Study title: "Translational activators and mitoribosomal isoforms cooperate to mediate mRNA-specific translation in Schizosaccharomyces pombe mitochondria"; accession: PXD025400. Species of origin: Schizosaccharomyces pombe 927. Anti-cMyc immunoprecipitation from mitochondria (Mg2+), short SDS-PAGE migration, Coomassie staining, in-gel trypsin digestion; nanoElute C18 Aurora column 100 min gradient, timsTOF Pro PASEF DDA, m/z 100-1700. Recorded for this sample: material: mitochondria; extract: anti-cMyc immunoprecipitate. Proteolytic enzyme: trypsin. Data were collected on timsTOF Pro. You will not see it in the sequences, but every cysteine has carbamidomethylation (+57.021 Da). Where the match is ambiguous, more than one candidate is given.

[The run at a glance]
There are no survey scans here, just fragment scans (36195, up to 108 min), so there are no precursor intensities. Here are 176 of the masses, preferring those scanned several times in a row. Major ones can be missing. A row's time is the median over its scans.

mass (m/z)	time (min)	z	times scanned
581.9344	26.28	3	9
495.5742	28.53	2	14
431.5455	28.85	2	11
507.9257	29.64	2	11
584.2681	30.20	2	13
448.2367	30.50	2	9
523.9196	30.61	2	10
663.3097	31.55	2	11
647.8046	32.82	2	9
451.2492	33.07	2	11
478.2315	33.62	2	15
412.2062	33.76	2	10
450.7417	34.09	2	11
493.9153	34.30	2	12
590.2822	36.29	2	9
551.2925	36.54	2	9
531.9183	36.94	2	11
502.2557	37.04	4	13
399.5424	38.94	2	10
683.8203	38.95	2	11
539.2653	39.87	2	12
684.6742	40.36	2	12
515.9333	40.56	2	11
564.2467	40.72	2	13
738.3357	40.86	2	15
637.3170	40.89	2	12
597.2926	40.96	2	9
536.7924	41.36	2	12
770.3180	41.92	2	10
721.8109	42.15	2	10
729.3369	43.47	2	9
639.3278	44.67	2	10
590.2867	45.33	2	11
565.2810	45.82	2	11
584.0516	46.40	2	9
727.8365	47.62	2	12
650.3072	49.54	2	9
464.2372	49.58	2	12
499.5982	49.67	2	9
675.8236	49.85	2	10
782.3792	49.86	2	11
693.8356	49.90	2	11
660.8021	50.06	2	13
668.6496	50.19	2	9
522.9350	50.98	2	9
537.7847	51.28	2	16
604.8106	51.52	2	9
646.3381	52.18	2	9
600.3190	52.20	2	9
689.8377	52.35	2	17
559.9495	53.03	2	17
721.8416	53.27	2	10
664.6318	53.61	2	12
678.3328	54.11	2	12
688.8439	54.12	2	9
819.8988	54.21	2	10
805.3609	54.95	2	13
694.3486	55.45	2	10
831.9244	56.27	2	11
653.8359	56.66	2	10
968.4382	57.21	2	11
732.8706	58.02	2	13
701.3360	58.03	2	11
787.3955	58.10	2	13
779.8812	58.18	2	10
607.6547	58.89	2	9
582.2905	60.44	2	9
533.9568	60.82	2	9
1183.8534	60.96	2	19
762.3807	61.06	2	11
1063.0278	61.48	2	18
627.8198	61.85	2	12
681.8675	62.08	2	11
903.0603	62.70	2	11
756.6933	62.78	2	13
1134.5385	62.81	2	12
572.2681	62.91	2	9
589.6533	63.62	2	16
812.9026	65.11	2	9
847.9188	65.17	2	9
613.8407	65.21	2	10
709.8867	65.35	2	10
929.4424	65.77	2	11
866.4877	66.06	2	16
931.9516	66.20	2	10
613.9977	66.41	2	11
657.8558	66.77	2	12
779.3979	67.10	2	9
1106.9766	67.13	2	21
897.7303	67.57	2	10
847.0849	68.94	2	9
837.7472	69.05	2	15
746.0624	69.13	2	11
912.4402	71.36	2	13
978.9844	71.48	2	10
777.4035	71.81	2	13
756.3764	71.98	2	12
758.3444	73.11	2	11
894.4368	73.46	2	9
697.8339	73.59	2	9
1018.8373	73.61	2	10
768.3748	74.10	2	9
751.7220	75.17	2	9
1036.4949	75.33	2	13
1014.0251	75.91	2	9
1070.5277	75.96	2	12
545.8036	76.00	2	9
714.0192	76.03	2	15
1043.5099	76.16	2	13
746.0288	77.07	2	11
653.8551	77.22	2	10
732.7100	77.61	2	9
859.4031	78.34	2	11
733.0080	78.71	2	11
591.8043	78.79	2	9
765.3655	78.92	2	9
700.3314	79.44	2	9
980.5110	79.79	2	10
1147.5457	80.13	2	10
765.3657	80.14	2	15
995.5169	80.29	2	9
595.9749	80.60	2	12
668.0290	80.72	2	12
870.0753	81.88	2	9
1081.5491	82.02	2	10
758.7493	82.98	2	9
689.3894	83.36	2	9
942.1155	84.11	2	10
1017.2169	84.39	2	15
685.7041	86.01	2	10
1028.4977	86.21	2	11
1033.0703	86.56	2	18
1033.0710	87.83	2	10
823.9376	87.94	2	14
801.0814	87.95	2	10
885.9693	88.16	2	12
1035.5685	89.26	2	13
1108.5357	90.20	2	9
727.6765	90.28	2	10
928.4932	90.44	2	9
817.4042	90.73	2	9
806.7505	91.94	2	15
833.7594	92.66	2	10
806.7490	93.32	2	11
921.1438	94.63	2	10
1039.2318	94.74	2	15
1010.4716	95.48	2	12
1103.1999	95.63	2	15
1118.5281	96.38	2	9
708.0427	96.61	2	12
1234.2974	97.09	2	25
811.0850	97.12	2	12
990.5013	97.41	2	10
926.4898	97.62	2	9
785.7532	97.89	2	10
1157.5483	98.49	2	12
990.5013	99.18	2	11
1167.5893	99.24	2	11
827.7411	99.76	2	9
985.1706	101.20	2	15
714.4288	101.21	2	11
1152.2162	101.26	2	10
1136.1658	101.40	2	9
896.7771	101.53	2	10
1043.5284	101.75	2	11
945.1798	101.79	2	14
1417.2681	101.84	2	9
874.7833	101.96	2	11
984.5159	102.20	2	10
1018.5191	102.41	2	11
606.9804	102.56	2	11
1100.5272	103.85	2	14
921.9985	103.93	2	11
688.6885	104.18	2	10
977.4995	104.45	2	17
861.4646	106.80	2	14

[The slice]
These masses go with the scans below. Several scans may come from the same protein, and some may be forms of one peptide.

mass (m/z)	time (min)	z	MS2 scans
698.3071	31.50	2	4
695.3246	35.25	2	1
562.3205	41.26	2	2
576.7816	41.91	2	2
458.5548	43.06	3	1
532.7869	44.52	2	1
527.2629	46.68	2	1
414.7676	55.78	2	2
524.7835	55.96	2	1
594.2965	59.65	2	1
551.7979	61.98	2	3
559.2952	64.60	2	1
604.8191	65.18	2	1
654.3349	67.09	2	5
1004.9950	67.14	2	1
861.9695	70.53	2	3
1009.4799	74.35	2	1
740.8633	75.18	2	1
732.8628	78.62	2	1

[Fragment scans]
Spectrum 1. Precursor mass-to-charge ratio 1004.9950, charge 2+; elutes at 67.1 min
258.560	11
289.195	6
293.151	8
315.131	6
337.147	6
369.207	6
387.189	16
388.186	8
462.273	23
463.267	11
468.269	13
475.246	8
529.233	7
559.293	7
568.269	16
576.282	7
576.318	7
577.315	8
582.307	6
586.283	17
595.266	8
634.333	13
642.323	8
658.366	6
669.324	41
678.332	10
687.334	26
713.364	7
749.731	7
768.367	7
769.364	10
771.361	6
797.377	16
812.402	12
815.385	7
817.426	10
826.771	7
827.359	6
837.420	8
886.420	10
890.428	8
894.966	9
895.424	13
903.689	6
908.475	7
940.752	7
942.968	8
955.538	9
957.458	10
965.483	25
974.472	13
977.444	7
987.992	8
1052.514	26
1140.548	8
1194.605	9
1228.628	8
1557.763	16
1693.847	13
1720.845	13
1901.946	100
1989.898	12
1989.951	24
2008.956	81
What each peak is: [(462.273, "y4"), (576.318, "y5"), (837.420, "y8"), (908.475, "y9"), (965.483, "y10"), (1052.514, "y11"), (1194.605, "y13"), (1693.847, "y18"), (387.189, "b4"), (586.283, "b6"), (687.334, "b7"), (815.385, "b8"), (886.420, "b9"), (957.458, "b10"), (559.293, "y5-NH3"), (568.269, "b6-H2O"), (669.324, "b7-H2O"), (797.377, "b8-H2O")]
Proposed peptides:
1) SVEAAQTQAASGAGGFNPFAK, probability 99%
From: Heat shock protein sti1 homolog (sti1, Q9USI5)

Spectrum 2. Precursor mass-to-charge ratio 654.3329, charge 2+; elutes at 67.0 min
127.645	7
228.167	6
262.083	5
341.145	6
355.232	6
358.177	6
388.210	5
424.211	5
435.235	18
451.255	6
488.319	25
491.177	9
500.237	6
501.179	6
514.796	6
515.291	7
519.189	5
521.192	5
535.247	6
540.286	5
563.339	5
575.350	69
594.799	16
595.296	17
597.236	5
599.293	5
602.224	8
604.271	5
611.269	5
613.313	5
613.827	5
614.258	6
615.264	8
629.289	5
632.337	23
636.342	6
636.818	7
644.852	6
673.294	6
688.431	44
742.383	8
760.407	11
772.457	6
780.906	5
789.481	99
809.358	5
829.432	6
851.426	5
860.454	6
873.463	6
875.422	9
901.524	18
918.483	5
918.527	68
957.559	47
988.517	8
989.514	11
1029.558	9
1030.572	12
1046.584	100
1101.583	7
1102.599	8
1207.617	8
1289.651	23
What each peak is: [(488.319, "y4"), (575.350, "y5"), (688.431, "y6"), (789.481, "y7"), (918.527, "y8"), (1046.584, "y9"), (262.083, "b2"), (519.189, "b4"), (772.457, "y7-NH3"), (451.255, "y8-NH3++"), (1029.558, "y9-NH3"), (514.796, "y9-H2O++"), (594.799, "y10-H2O++"), (595.296, "y10-NH3++"), (501.179, "b4-H2O"), (602.224, "b5-H2O")]
Proposed peptides:
1) TCQETLSSLLR, probability 99%
From: Uncharacterized protein C691.05c (pi030, O13621)

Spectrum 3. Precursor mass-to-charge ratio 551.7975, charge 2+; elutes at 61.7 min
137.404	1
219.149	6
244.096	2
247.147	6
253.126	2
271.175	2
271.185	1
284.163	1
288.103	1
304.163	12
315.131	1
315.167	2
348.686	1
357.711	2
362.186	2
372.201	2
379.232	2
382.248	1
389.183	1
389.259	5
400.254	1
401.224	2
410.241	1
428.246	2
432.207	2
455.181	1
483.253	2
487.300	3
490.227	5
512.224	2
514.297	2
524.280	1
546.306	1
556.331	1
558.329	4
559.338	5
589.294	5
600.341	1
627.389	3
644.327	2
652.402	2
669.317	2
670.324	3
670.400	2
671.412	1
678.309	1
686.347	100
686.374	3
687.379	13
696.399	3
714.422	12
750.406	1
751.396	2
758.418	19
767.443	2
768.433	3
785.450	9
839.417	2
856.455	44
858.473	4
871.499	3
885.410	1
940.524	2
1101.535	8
What each peak is: [(490.227, "y4"), (589.294, "y5"), (686.347, "y6"), (856.455, "y8"), (247.147, "b2"), (304.163, "b3"), (514.297, "b5"), (669.317, "y6-NH3"), (839.417, "y8-NH3"), (219.149, "a2")]
Proposed peptides:
1) FVGIPVEEGR, probability 99%
From: Dihydrofolate reductase (dfr1, P36591)

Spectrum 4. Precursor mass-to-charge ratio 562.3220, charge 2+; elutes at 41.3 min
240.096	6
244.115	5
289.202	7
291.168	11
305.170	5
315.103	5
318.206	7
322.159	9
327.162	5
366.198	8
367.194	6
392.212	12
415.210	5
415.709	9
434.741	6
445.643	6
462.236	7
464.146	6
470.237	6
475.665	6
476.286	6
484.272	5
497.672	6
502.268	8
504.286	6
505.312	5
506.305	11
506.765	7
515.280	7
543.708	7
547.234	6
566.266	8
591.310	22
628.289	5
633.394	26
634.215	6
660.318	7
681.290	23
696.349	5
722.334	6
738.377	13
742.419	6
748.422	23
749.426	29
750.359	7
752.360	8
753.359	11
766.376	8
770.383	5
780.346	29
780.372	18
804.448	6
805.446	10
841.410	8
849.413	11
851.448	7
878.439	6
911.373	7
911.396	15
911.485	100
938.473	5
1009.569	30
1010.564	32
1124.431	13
What each peak is: [(291.168, "y3"), (392.212, "y4"), (633.394, "y6"), (748.422, "y7"), (911.485, "y8"), (1010.564, "y9"), (366.198, "y7-NH3++")]
Proposed peptides:
1) LVYDKITGSK, probability 99%
From: Uncharacterized protein C691.05c (pi030, O13621)

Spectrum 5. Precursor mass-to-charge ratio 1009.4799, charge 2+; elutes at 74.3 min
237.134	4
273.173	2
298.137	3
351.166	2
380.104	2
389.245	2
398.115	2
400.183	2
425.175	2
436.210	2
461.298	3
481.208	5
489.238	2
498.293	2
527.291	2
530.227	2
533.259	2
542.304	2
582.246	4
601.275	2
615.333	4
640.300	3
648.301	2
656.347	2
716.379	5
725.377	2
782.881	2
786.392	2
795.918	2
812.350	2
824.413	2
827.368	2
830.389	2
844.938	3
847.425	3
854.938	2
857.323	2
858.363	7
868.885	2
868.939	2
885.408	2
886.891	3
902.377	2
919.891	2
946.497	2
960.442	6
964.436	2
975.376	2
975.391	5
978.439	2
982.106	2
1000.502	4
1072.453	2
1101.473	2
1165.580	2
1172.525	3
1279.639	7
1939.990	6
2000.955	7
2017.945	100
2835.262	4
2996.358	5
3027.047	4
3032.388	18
What each peak is: [(389.245, "y3"), (615.333, "y5"), (716.379, "y6"), (847.425, "y7"), (946.497, "y8"), (237.134, "b2"), (481.208, "b4"), (582.246, "b5"), (858.363, "b7"), (1072.453, "b9"), (830.389, "y7-NH3"), (2017.945, "p")]
Proposed peptides:
1) VHEDTFEDVVMTPELEK, probability 90%
From: Cytochrome c oxidase assembly factor 3, mitochondrial (coa3, G2TRJ9)

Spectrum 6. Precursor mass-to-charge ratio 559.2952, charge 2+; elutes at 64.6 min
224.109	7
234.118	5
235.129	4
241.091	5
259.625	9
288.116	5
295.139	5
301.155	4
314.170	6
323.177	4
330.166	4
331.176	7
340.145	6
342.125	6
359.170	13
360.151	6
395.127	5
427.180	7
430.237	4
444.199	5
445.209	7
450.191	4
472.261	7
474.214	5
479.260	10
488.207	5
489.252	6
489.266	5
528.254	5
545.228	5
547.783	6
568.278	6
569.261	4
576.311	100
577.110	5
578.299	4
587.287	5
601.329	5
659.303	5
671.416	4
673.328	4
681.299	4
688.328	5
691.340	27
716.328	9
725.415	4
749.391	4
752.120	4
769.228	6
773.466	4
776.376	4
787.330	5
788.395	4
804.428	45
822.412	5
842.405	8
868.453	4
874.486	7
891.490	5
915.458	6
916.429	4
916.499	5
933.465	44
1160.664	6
What each peak is: [(479.260, "y4"), (576.311, "y5"), (691.340, "y6"), (804.428, "y7"), (933.465, "y8"), (314.170, "b3"), (673.328, "y6-H2O"), (915.458, "y8-H2O"), (359.170, "int(PNF)")]
Proposed peptides:
1) AIELDPNFAK, probability 99%
From: Heat shock protein sti1 homolog (sti1, Q9USI5)

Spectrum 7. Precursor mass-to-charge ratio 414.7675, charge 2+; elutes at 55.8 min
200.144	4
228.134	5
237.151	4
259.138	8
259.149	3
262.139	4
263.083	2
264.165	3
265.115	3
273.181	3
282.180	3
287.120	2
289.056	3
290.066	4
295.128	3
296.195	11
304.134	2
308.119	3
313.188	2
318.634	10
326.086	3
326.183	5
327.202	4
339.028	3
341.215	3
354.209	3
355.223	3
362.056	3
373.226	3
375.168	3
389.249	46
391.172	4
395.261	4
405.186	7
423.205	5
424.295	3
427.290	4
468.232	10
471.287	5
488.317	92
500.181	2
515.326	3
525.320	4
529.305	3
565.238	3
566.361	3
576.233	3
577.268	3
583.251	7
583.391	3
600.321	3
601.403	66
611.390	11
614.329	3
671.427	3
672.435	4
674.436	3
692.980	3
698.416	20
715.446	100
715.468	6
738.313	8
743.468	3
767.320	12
What each peak is: [(389.249, "y3"), (488.317, "y4"), (601.403, "y5"), (715.446, "y6"), (228.134, "b2"), (341.215, "b3"), (259.138, "y2-NH3"), (471.287, "y4-NH3"), (583.391, "y5-H2O"), (698.416, "y6-NH3"), (327.202, "int(NIV)"), (427.290, "int(IVIT)")]
Proposed peptides:
1) INIVITR, probability 99%
From: Dihydrofolate reductase (dfr1, P36591)

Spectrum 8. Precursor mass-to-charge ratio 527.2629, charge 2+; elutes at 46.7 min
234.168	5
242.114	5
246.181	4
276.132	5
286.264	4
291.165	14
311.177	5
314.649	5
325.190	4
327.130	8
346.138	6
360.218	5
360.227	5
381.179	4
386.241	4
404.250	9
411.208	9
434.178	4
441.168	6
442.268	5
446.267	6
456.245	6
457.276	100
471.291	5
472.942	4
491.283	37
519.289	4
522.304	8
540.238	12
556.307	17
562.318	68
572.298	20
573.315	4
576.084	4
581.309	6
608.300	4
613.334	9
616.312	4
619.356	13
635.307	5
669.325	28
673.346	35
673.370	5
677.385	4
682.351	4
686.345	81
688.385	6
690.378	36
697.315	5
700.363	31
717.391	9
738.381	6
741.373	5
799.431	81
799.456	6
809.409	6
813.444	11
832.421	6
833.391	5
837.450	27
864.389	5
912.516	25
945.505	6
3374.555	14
What each peak is: [(291.165, "y3"), (404.250, "y4"), (491.283, "y5"), (562.318, "y6"), (690.378, "y7"), (837.450, "y8"), (386.241, "y4-H2O"), (673.346, "y7-NH3"), (346.138, "b3-H2O")]
Proposed peptides:
1) TDFQASLSGK, probability 99%
From: Uncharacterized protein C691.05c (pi030, O13621)
Another precursor seems to contribute: GAILSGPPGTGK, 2+, precursor 527.80. Ions: b5 442.268, y6 556.307, y7 613.334, y8 700.363, y9 813.444

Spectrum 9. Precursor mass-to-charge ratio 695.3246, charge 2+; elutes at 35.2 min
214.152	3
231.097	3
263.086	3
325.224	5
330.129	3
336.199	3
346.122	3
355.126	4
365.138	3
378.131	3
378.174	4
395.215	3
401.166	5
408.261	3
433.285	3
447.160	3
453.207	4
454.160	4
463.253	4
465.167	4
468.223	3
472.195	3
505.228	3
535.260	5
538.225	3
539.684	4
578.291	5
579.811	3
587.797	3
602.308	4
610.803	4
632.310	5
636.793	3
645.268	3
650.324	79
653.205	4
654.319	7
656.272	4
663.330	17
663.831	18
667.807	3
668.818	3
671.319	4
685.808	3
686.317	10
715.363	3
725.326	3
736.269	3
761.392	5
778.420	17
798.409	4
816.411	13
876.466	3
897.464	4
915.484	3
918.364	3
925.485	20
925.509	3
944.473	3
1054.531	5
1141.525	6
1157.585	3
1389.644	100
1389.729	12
What each peak is: [(650.324, "y5"), (778.420, "y6"), (925.485, "y7"), (463.253, "y7++"), (1054.531, "y8"), (578.291, "y9++"), (465.167, "b4"), (535.260, "y4-H2O"), (632.310, "y5-H2O"), (761.392, "y6-NH3"), (401.166, "b4-CH4SO"), (447.160, "b4-H2O"), (663.330, "p-CH4SO++"), (686.317, "p-H2O++"), (1389.644, "p"), (378.131, "int(M[+15.9949]TE)"), (663.831, "p-CH4SO++ M+1")]
Proposed peptides:
1) SM[+15.9949]TEFKPQSYR, probability 99%
From: Uncharacterized protein C691.05c (pi030, O13621)

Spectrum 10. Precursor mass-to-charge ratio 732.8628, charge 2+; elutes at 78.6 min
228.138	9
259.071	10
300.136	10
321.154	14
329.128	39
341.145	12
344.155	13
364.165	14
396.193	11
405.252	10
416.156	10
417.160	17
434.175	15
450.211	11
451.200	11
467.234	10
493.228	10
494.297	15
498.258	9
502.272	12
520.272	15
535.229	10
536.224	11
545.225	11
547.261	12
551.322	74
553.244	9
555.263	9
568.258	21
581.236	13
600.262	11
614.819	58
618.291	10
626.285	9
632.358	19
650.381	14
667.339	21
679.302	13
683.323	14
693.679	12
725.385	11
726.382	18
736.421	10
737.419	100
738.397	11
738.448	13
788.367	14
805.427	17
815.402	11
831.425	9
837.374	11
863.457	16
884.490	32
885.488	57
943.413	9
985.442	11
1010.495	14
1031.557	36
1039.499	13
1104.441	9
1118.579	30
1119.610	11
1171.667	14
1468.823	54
What each peak is: [(494.297, "y4"), (551.322, "y5"), (650.381, "y6"), (737.419, "y7"), (884.490, "y8"), (1031.557, "y9"), (1118.579, "y10"), (667.339, "y12++"), (434.175, "b4"), (581.236, "b5"), (614.819, "y11-H2O++"), (329.128, "b3-H2O"), (416.156, "b4-H2O"), (553.244, "a5")]
Proposed peptides:
1) MSQSFFSVGYIAK, probability 99%
From: Uncharacterized protein C691.05c (pi030, O13621)

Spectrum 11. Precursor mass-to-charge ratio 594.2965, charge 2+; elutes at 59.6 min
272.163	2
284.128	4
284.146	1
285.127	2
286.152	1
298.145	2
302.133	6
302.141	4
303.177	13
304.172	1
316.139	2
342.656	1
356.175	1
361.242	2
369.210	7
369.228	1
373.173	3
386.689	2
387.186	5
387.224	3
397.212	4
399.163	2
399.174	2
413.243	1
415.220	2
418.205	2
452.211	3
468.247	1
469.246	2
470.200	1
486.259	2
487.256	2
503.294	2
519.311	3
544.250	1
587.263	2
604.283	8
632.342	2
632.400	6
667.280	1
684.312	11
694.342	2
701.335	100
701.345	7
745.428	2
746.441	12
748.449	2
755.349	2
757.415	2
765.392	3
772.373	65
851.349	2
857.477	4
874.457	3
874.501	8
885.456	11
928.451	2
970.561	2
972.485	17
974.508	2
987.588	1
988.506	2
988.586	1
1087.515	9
What each peak is: [(303.177, "y2"), (418.205, "y3"), (604.283, "y4"), (701.335, "y5"), (772.373, "y6"), (386.689, "y6++"), (885.456, "y7"), (972.485, "y8"), (1087.515, "y9"), (302.133, "b3"), (415.220, "b4"), (486.259, "b5"), (286.152, "y2-NH3"), (684.312, "y5-NH3"), (342.656, "y5-NH3++"), (755.349, "y6-NH3"), (397.212, "b4-H2O"), (468.247, "b5-H2O"), (387.224, "a4"), (369.210, "int(SIAP)"), (387.186, "int(DSIA)"), (399.163, "int(PWD)"), (470.200, "int(APWD)")]
Proposed peptides:
1) VDSIAPWDQR as its M+1 isotope, probability 99%
From: Uncharacterized protein C691.05c (pi030, O13621)

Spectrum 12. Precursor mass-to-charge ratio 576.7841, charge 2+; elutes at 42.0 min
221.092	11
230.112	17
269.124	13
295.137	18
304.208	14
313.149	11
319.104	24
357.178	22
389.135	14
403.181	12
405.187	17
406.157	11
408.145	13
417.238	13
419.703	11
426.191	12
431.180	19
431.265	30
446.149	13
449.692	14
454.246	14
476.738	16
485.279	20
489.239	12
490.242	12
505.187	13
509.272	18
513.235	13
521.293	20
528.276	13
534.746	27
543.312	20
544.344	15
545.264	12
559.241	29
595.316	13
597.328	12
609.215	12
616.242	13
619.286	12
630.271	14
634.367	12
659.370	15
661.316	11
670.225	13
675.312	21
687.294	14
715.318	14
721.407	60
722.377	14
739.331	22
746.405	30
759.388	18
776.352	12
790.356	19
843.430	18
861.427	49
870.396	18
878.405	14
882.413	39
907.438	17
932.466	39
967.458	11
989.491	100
What each peak is: [(431.265, "y4"), (544.344, "y5"), (659.370, "y6"), (746.405, "y7"), (861.427, "y8"), (932.466, "y9"), (989.491, "y10"), (221.092, "b2"), (609.215, "b6"), (843.430, "y8-H2O"), (357.178, "int(DIQ)"), (431.180, "int(DSDI)")]
Proposed peptides:
1) YGADSDIQVGK, probability 99%
From: Dihydrofolate reductase (dfr1, P36591)

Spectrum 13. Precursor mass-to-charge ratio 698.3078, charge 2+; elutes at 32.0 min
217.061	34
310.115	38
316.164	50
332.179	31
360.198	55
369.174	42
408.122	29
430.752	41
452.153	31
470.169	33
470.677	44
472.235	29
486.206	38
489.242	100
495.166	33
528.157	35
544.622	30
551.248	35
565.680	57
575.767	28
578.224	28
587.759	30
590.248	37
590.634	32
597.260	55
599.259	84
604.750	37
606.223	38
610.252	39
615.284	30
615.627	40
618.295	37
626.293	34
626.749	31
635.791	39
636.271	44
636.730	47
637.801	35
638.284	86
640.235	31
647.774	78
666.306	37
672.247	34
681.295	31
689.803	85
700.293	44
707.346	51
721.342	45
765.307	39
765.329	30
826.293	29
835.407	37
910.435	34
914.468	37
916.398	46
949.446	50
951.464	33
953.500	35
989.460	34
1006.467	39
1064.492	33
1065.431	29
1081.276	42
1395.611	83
What each peak is: [(360.198, "y3"), (489.242, "y4"), (707.346, "y6"), (835.407, "y7"), (949.446, "y8"), (1006.467, "y9"), (618.295, "y5-H2O"), (666.306, "p-CH4SO++"), (1395.611, "p")]
Proposed peptides:
1) M[+15.9949]NQGNQAFENAR, probability 99%
From: Cytochrome c oxidase assembly factor 3, mitochondrial (coa3, G2TRJ9)

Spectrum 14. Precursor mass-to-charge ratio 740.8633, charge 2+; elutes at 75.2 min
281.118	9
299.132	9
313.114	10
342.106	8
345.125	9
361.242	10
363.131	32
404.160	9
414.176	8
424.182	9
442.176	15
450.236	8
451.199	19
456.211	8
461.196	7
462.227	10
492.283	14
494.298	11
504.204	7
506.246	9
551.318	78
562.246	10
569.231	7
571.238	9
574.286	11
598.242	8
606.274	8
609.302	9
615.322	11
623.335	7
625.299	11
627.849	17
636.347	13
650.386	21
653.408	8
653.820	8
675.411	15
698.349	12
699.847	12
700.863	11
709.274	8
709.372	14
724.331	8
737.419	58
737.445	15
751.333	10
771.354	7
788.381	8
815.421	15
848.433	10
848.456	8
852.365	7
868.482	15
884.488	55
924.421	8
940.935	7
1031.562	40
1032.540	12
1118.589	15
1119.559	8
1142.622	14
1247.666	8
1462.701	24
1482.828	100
Compared with scan 10, this peptide measures about 16.00 Da heavier. Shared peaks include that scan's y4, y5, y6, y7, y8, y9 and y10.
What each peak is: [(494.298, "y4"), (551.318, "y5"), (650.386, "y6"), (737.419, "y7"), (884.488, "y8"), (1031.562, "y9"), (1118.589, "y10"), (363.131, "b3"), (345.125, "b3-H2O")]
Proposed peptides:
1) M[+15.9949]SQSFFSVGYIAK, probability 99%
From: Uncharacterized protein C691.05c (pi030, O13621)

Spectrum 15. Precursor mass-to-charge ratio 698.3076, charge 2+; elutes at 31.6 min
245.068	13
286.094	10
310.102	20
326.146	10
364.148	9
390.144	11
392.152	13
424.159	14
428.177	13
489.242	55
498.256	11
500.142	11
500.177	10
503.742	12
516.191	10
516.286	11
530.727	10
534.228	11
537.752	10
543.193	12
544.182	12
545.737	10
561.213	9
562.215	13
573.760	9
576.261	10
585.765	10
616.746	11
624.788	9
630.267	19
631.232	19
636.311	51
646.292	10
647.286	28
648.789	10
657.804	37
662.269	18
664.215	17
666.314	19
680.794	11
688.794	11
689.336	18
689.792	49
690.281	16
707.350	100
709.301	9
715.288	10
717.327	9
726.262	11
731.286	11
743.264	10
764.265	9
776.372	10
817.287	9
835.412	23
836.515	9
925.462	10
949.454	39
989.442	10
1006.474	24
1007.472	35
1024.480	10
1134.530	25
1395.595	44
The same precursor as scan 13 and at about the same time. Recurring here: that scan's y4, y6, y7, y8 and y9.
What each peak is: [(489.242, "y4"), (636.311, "y5"), (707.350, "y6"), (835.412, "y7"), (949.454, "y8"), (1006.474, "y9"), (503.742, "y9++"), (1134.530, "y10"), (624.788, "y11++"), (390.144, "b3"), (561.213, "b5"), (689.336, "y6-H2O"), (989.442, "y9-NH3"), (326.146, "b3-CH4SO"), (543.193, "b5-H2O"), (544.182, "b5-NH3"), (666.314, "p-CH4SO++"), (689.792, "p-NH3++")]
Proposed peptides:
1) M[+15.9949]NQGNQAFENAR, probability 99%
From: Cytochrome c oxidase assembly factor 3, mitochondrial (coa3, G2TRJ9)

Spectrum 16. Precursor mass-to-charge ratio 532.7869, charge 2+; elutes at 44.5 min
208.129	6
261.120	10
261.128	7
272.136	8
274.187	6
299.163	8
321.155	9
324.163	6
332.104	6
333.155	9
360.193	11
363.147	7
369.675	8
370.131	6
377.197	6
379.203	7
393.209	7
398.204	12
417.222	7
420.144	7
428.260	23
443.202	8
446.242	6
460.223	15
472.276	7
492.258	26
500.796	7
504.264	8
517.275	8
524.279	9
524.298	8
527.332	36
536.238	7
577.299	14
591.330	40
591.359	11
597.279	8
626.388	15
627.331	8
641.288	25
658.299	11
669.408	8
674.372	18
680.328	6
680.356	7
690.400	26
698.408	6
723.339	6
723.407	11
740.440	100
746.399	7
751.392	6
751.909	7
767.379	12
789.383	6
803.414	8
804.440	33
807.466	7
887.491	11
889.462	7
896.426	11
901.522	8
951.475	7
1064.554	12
What each peak is: [(492.258, "y4"), (591.330, "y5"), (690.400, "y6"), (804.440, "y7"), (951.475, "y8"), (261.128, "b2"), (428.260, "y4-CH4SO"), (527.332, "y5-CH4SO"), (740.440, "y7-CH4SO"), (1064.554, "p")]
Proposed peptides:
1) IM[+15.9949]NVVIM[+15.9949]GR, probability 99%
From: Dihydrofolate reductase (dfr1, P36591)

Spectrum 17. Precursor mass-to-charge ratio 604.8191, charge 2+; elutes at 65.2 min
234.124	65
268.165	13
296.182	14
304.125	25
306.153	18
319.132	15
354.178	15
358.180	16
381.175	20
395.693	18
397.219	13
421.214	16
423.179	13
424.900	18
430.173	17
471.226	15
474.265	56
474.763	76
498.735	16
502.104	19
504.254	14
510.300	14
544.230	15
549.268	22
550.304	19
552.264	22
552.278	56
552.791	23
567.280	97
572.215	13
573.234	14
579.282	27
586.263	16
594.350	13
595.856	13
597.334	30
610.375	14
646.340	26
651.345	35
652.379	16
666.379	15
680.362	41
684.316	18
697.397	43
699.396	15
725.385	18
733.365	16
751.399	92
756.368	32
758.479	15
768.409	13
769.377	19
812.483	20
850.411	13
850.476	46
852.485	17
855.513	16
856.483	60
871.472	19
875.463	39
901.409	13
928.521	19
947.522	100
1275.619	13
What each peak is: [(567.280, "y4"), (680.362, "y5"), (751.399, "y6"), (850.476, "y7"), (947.522, "y8"), (474.265, "y8++"), (421.214, "y3-NH3"), (549.268, "y4-H2O"), (234.124, "a2"), (268.165, "int(PVA)")]
Proposed peptides:
1) NFPVAIEQYK, probability 99%
From: Heat shock protein sti1 homolog (sti1, Q9USI5)

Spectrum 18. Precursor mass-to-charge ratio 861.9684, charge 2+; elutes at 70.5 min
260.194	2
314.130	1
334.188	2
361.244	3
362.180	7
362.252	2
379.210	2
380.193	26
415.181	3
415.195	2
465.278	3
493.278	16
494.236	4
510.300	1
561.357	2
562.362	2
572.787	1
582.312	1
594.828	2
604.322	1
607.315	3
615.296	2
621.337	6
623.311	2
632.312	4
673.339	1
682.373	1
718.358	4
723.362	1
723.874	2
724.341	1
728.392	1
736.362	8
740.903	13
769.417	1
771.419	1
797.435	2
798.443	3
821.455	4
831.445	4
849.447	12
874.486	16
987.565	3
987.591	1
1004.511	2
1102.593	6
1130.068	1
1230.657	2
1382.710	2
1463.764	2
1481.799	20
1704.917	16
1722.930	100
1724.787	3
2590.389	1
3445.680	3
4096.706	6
What each peak is: [(260.194, "y2"), (361.244, "y3"), (561.357, "y5"), (874.486, "y8"), (987.565, "y9"), (1102.593, "y10"), (1230.657, "y11"), (740.903, "y13++"), (797.435, "y14++"), (380.193, "b3"), (493.278, "b4"), (621.337, "b5"), (736.362, "b6"), (849.447, "b7"), (632.312, "b11++"), (607.315, "y11-NH3++"), (362.180, "b3-H2O"), (718.358, "b6-H2O"), (831.445, "b7-H2O"), (572.787, "b10-H2O++"), (623.311, "b11-H2O++"), (673.339, "b12-NH3++"), (723.362, "b13-H2O++"), (465.278, "a4"), (821.455, "a7"), (1722.930, "p"), (379.210, "int(HIQ)"), (415.181, "int(PSET)"), (494.236, "int(HIQD)"), (615.296, "int(PSETVT)")]
Proposed peptides:
1) ELHIQDIPSETVTLK, probability 99%
From: Uncharacterized protein C691.05c (pi030, O13621)

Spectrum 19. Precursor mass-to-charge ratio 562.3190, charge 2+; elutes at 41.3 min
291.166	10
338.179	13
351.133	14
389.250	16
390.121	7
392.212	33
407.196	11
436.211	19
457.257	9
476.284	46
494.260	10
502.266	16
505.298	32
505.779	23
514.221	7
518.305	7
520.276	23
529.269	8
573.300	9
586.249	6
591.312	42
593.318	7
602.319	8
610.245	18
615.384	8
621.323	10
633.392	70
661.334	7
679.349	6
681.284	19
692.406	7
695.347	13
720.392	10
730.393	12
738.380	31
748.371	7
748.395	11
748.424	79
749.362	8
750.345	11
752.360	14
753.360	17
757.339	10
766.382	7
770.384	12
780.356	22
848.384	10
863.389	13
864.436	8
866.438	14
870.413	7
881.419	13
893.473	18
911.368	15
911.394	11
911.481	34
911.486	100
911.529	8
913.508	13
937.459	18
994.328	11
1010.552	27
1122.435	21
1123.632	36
The same precursor as scan 4 and at about the same time. Shared peaks include scan 4's y3, y4, y6, y7, y8 and y9.
What each peak is: [(291.166, "y3"), (392.212, "y4"), (505.298, "y5"), (633.392, "y6"), (748.424, "y7"), (911.486, "y8"), (1010.552, "y9"), (505.779, "y9++"), (615.384, "y6-H2O"), (893.473, "y8-H2O"), (602.319, "b5-NH3"), (1123.632, "p"), (407.196, "int(YDK)"), (520.276, "int(YDKI)")]
Proposed peptides:
1) LVYDKITGSK, probability 99%
From: Uncharacterized protein C691.05c (pi030, O13621)

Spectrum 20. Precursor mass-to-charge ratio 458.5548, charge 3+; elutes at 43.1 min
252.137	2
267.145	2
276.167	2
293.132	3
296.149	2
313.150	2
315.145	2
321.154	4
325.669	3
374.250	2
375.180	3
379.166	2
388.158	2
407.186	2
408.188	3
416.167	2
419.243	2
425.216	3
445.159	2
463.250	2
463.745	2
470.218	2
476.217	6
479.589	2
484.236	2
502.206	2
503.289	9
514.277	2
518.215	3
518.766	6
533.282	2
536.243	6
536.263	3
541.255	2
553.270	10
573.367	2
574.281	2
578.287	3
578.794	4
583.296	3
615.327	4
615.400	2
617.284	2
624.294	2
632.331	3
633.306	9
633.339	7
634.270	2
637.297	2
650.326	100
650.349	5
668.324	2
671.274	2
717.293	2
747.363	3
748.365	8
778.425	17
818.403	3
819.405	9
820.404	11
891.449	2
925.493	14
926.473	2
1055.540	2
Relative to scan 9, this peptide measures about 15.99 Da lighter. Shared peaks include scan 9's y5, y6, y7, y7++ and y9++.
What each peak is: [(425.216, "y3"), (553.270, "y4"), (650.326, "y5"), (325.669, "y5++"), (778.425, "y6"), (925.493, "y7"), (463.250, "y7++"), (578.287, "y9++"), (321.154, "y2-NH3"), (408.188, "y3-NH3"), (536.243, "y4-NH3"), (633.306, "y5-NH3"), (518.766, "y8-H2O++"), (313.150, "int(PQS)"), (379.166, "int(QSY)"), (476.217, "int(PQSY)"), (578.794, "y9++ M+1")]
Proposed peptides:
1) SMTEFKPQSYR, probability 99%
From: Uncharacterized protein C691.05c (pi030, O13621)

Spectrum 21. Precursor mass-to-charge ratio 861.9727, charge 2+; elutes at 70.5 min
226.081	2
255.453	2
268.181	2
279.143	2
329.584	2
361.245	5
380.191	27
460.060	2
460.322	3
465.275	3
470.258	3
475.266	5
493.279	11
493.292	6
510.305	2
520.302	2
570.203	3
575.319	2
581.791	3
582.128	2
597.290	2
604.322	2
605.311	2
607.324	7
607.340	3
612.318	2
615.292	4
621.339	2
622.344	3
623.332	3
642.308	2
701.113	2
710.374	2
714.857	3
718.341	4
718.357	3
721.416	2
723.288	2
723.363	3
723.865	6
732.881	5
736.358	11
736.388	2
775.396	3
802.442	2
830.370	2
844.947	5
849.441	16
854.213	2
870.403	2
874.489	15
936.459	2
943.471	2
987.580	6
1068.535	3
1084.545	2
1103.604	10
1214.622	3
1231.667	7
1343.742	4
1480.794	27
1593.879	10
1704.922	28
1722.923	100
Same precursor as scan 18 and at about the same time. Shared peaks include that scan's b3, b4, b5, b6, b7, y3, y8 and y9.
What each peak is: [(361.245, "y3"), (460.322, "y4"), (874.489, "y8"), (987.580, "y9"), (1343.742, "y12"), (1480.794, "y13"), (1593.879, "y14"), (380.191, "b3"), (493.279, "b4"), (621.339, "b5"), (736.358, "b6"), (849.441, "b7"), (581.791, "b10++"), (607.324, "y11-NH3++"), (475.266, "b4-H2O"), (718.357, "b6-H2O"), (723.363, "b13-H2O++"), (723.865, "b13-NH3++"), (1722.923, "p"), (470.258, "int(IQDI)")]
Proposed peptides:
1) ELHIQDIPSETVTLK, probability 99%
From: Uncharacterized protein C691.05c (pi030, O13621)

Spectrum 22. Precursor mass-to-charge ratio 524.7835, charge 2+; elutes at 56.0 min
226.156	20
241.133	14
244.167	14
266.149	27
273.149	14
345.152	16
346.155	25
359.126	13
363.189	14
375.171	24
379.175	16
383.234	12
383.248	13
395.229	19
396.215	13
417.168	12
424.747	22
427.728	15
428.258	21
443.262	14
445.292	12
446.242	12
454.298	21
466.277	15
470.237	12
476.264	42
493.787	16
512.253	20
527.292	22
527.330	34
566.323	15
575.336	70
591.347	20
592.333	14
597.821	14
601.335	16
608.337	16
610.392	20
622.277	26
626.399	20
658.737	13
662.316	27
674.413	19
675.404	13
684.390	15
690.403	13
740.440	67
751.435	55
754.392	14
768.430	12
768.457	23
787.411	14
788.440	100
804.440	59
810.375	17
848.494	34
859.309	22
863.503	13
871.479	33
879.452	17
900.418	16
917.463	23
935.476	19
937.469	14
Against scan 16, this peptide measures about 16.01 Da lighter. Moved by the same mass: that scan's y4 to 476.264, y5 to 575.336, y7 to 788.440, y8 to 935.476.
What each peak is: [(476.264, "y4"), (575.336, "y5"), (674.413, "y6"), (788.440, "y7"), (935.476, "y8"), (375.171, "b3"), (346.155, "y3-NH3"), (871.479, "y8-CH4SO")]
Proposed peptides:
1) IM[+15.9949]NVVIMGR, probability 99%
From: Dihydrofolate reductase (dfr1, P36591)

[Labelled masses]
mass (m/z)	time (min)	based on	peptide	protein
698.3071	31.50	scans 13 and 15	M[+15.9949]NQGNQAFENAR	coa3
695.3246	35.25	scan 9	SM[+15.9949]TEFKPQSYR	pi030
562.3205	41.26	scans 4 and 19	LVYDKITGSK	pi030
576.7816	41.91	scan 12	YGADSDIQVGK	dfr1
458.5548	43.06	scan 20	SMTEFKPQSYR	pi030
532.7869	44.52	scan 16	IM[+15.9949]NVVIM[+15.9949]GR	dfr1
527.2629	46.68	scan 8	TDFQASLSGK	pi030
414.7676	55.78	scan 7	INIVITR	dfr1
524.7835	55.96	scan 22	IM[+15.9949]NVVIMGR	dfr1
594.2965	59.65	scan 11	VDSIAPWDQR as its M+1 isotope	pi030
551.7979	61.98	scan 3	FVGIPVEEGR	dfr1
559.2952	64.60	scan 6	AIELDPNFAK	sti1
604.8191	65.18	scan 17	NFPVAIEQYK	sti1
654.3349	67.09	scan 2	TCQETLSSLLR	pi030
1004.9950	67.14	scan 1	SVEAAQTQAASGAGGFNPFAK	sti1
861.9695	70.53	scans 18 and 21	ELHIQDIPSETVTLK	pi030
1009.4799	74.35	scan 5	VHEDTFEDVVMTPELEK	coa3
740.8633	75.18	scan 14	M[+15.9949]SQSFFSVGYIAK	pi030
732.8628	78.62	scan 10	MSQSFFSVGYIAK	pi030

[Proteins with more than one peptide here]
- Scans 1, 6 and 17: 3 peptides of Heat shock protein sti1 homolog (sti1, Q9USI5). These scans cover residues 112-132, 280-289 and 459-468 of its 591 residues.
- Scans 2, 4, 8, 9, 10, 11, 14, 18, 19, 20 and 21: 7 peptides of Uncharacterized protein C691.05c (pi030, O13621). These scans cover residues 32-42, 111-120, 250-260, 358-367, 403-415, 465-479 and 547-556 of its 668 residues.
- Scans 3, 7, 12, 16 and 22: 4 peptides of Dihydrofolate reductase (dfr1, P36591). These scans cover residues 284-292, 309-315, 350-360 and 418-427 of its 461 residues.
- Scans 5, 13 and 15: 2 peptides of Cytochrome c oxidase assembly factor 3, mitochondrial (coa3, G2TRJ9). These scans cover residues 1-12 and 41-57 of its 69 residues.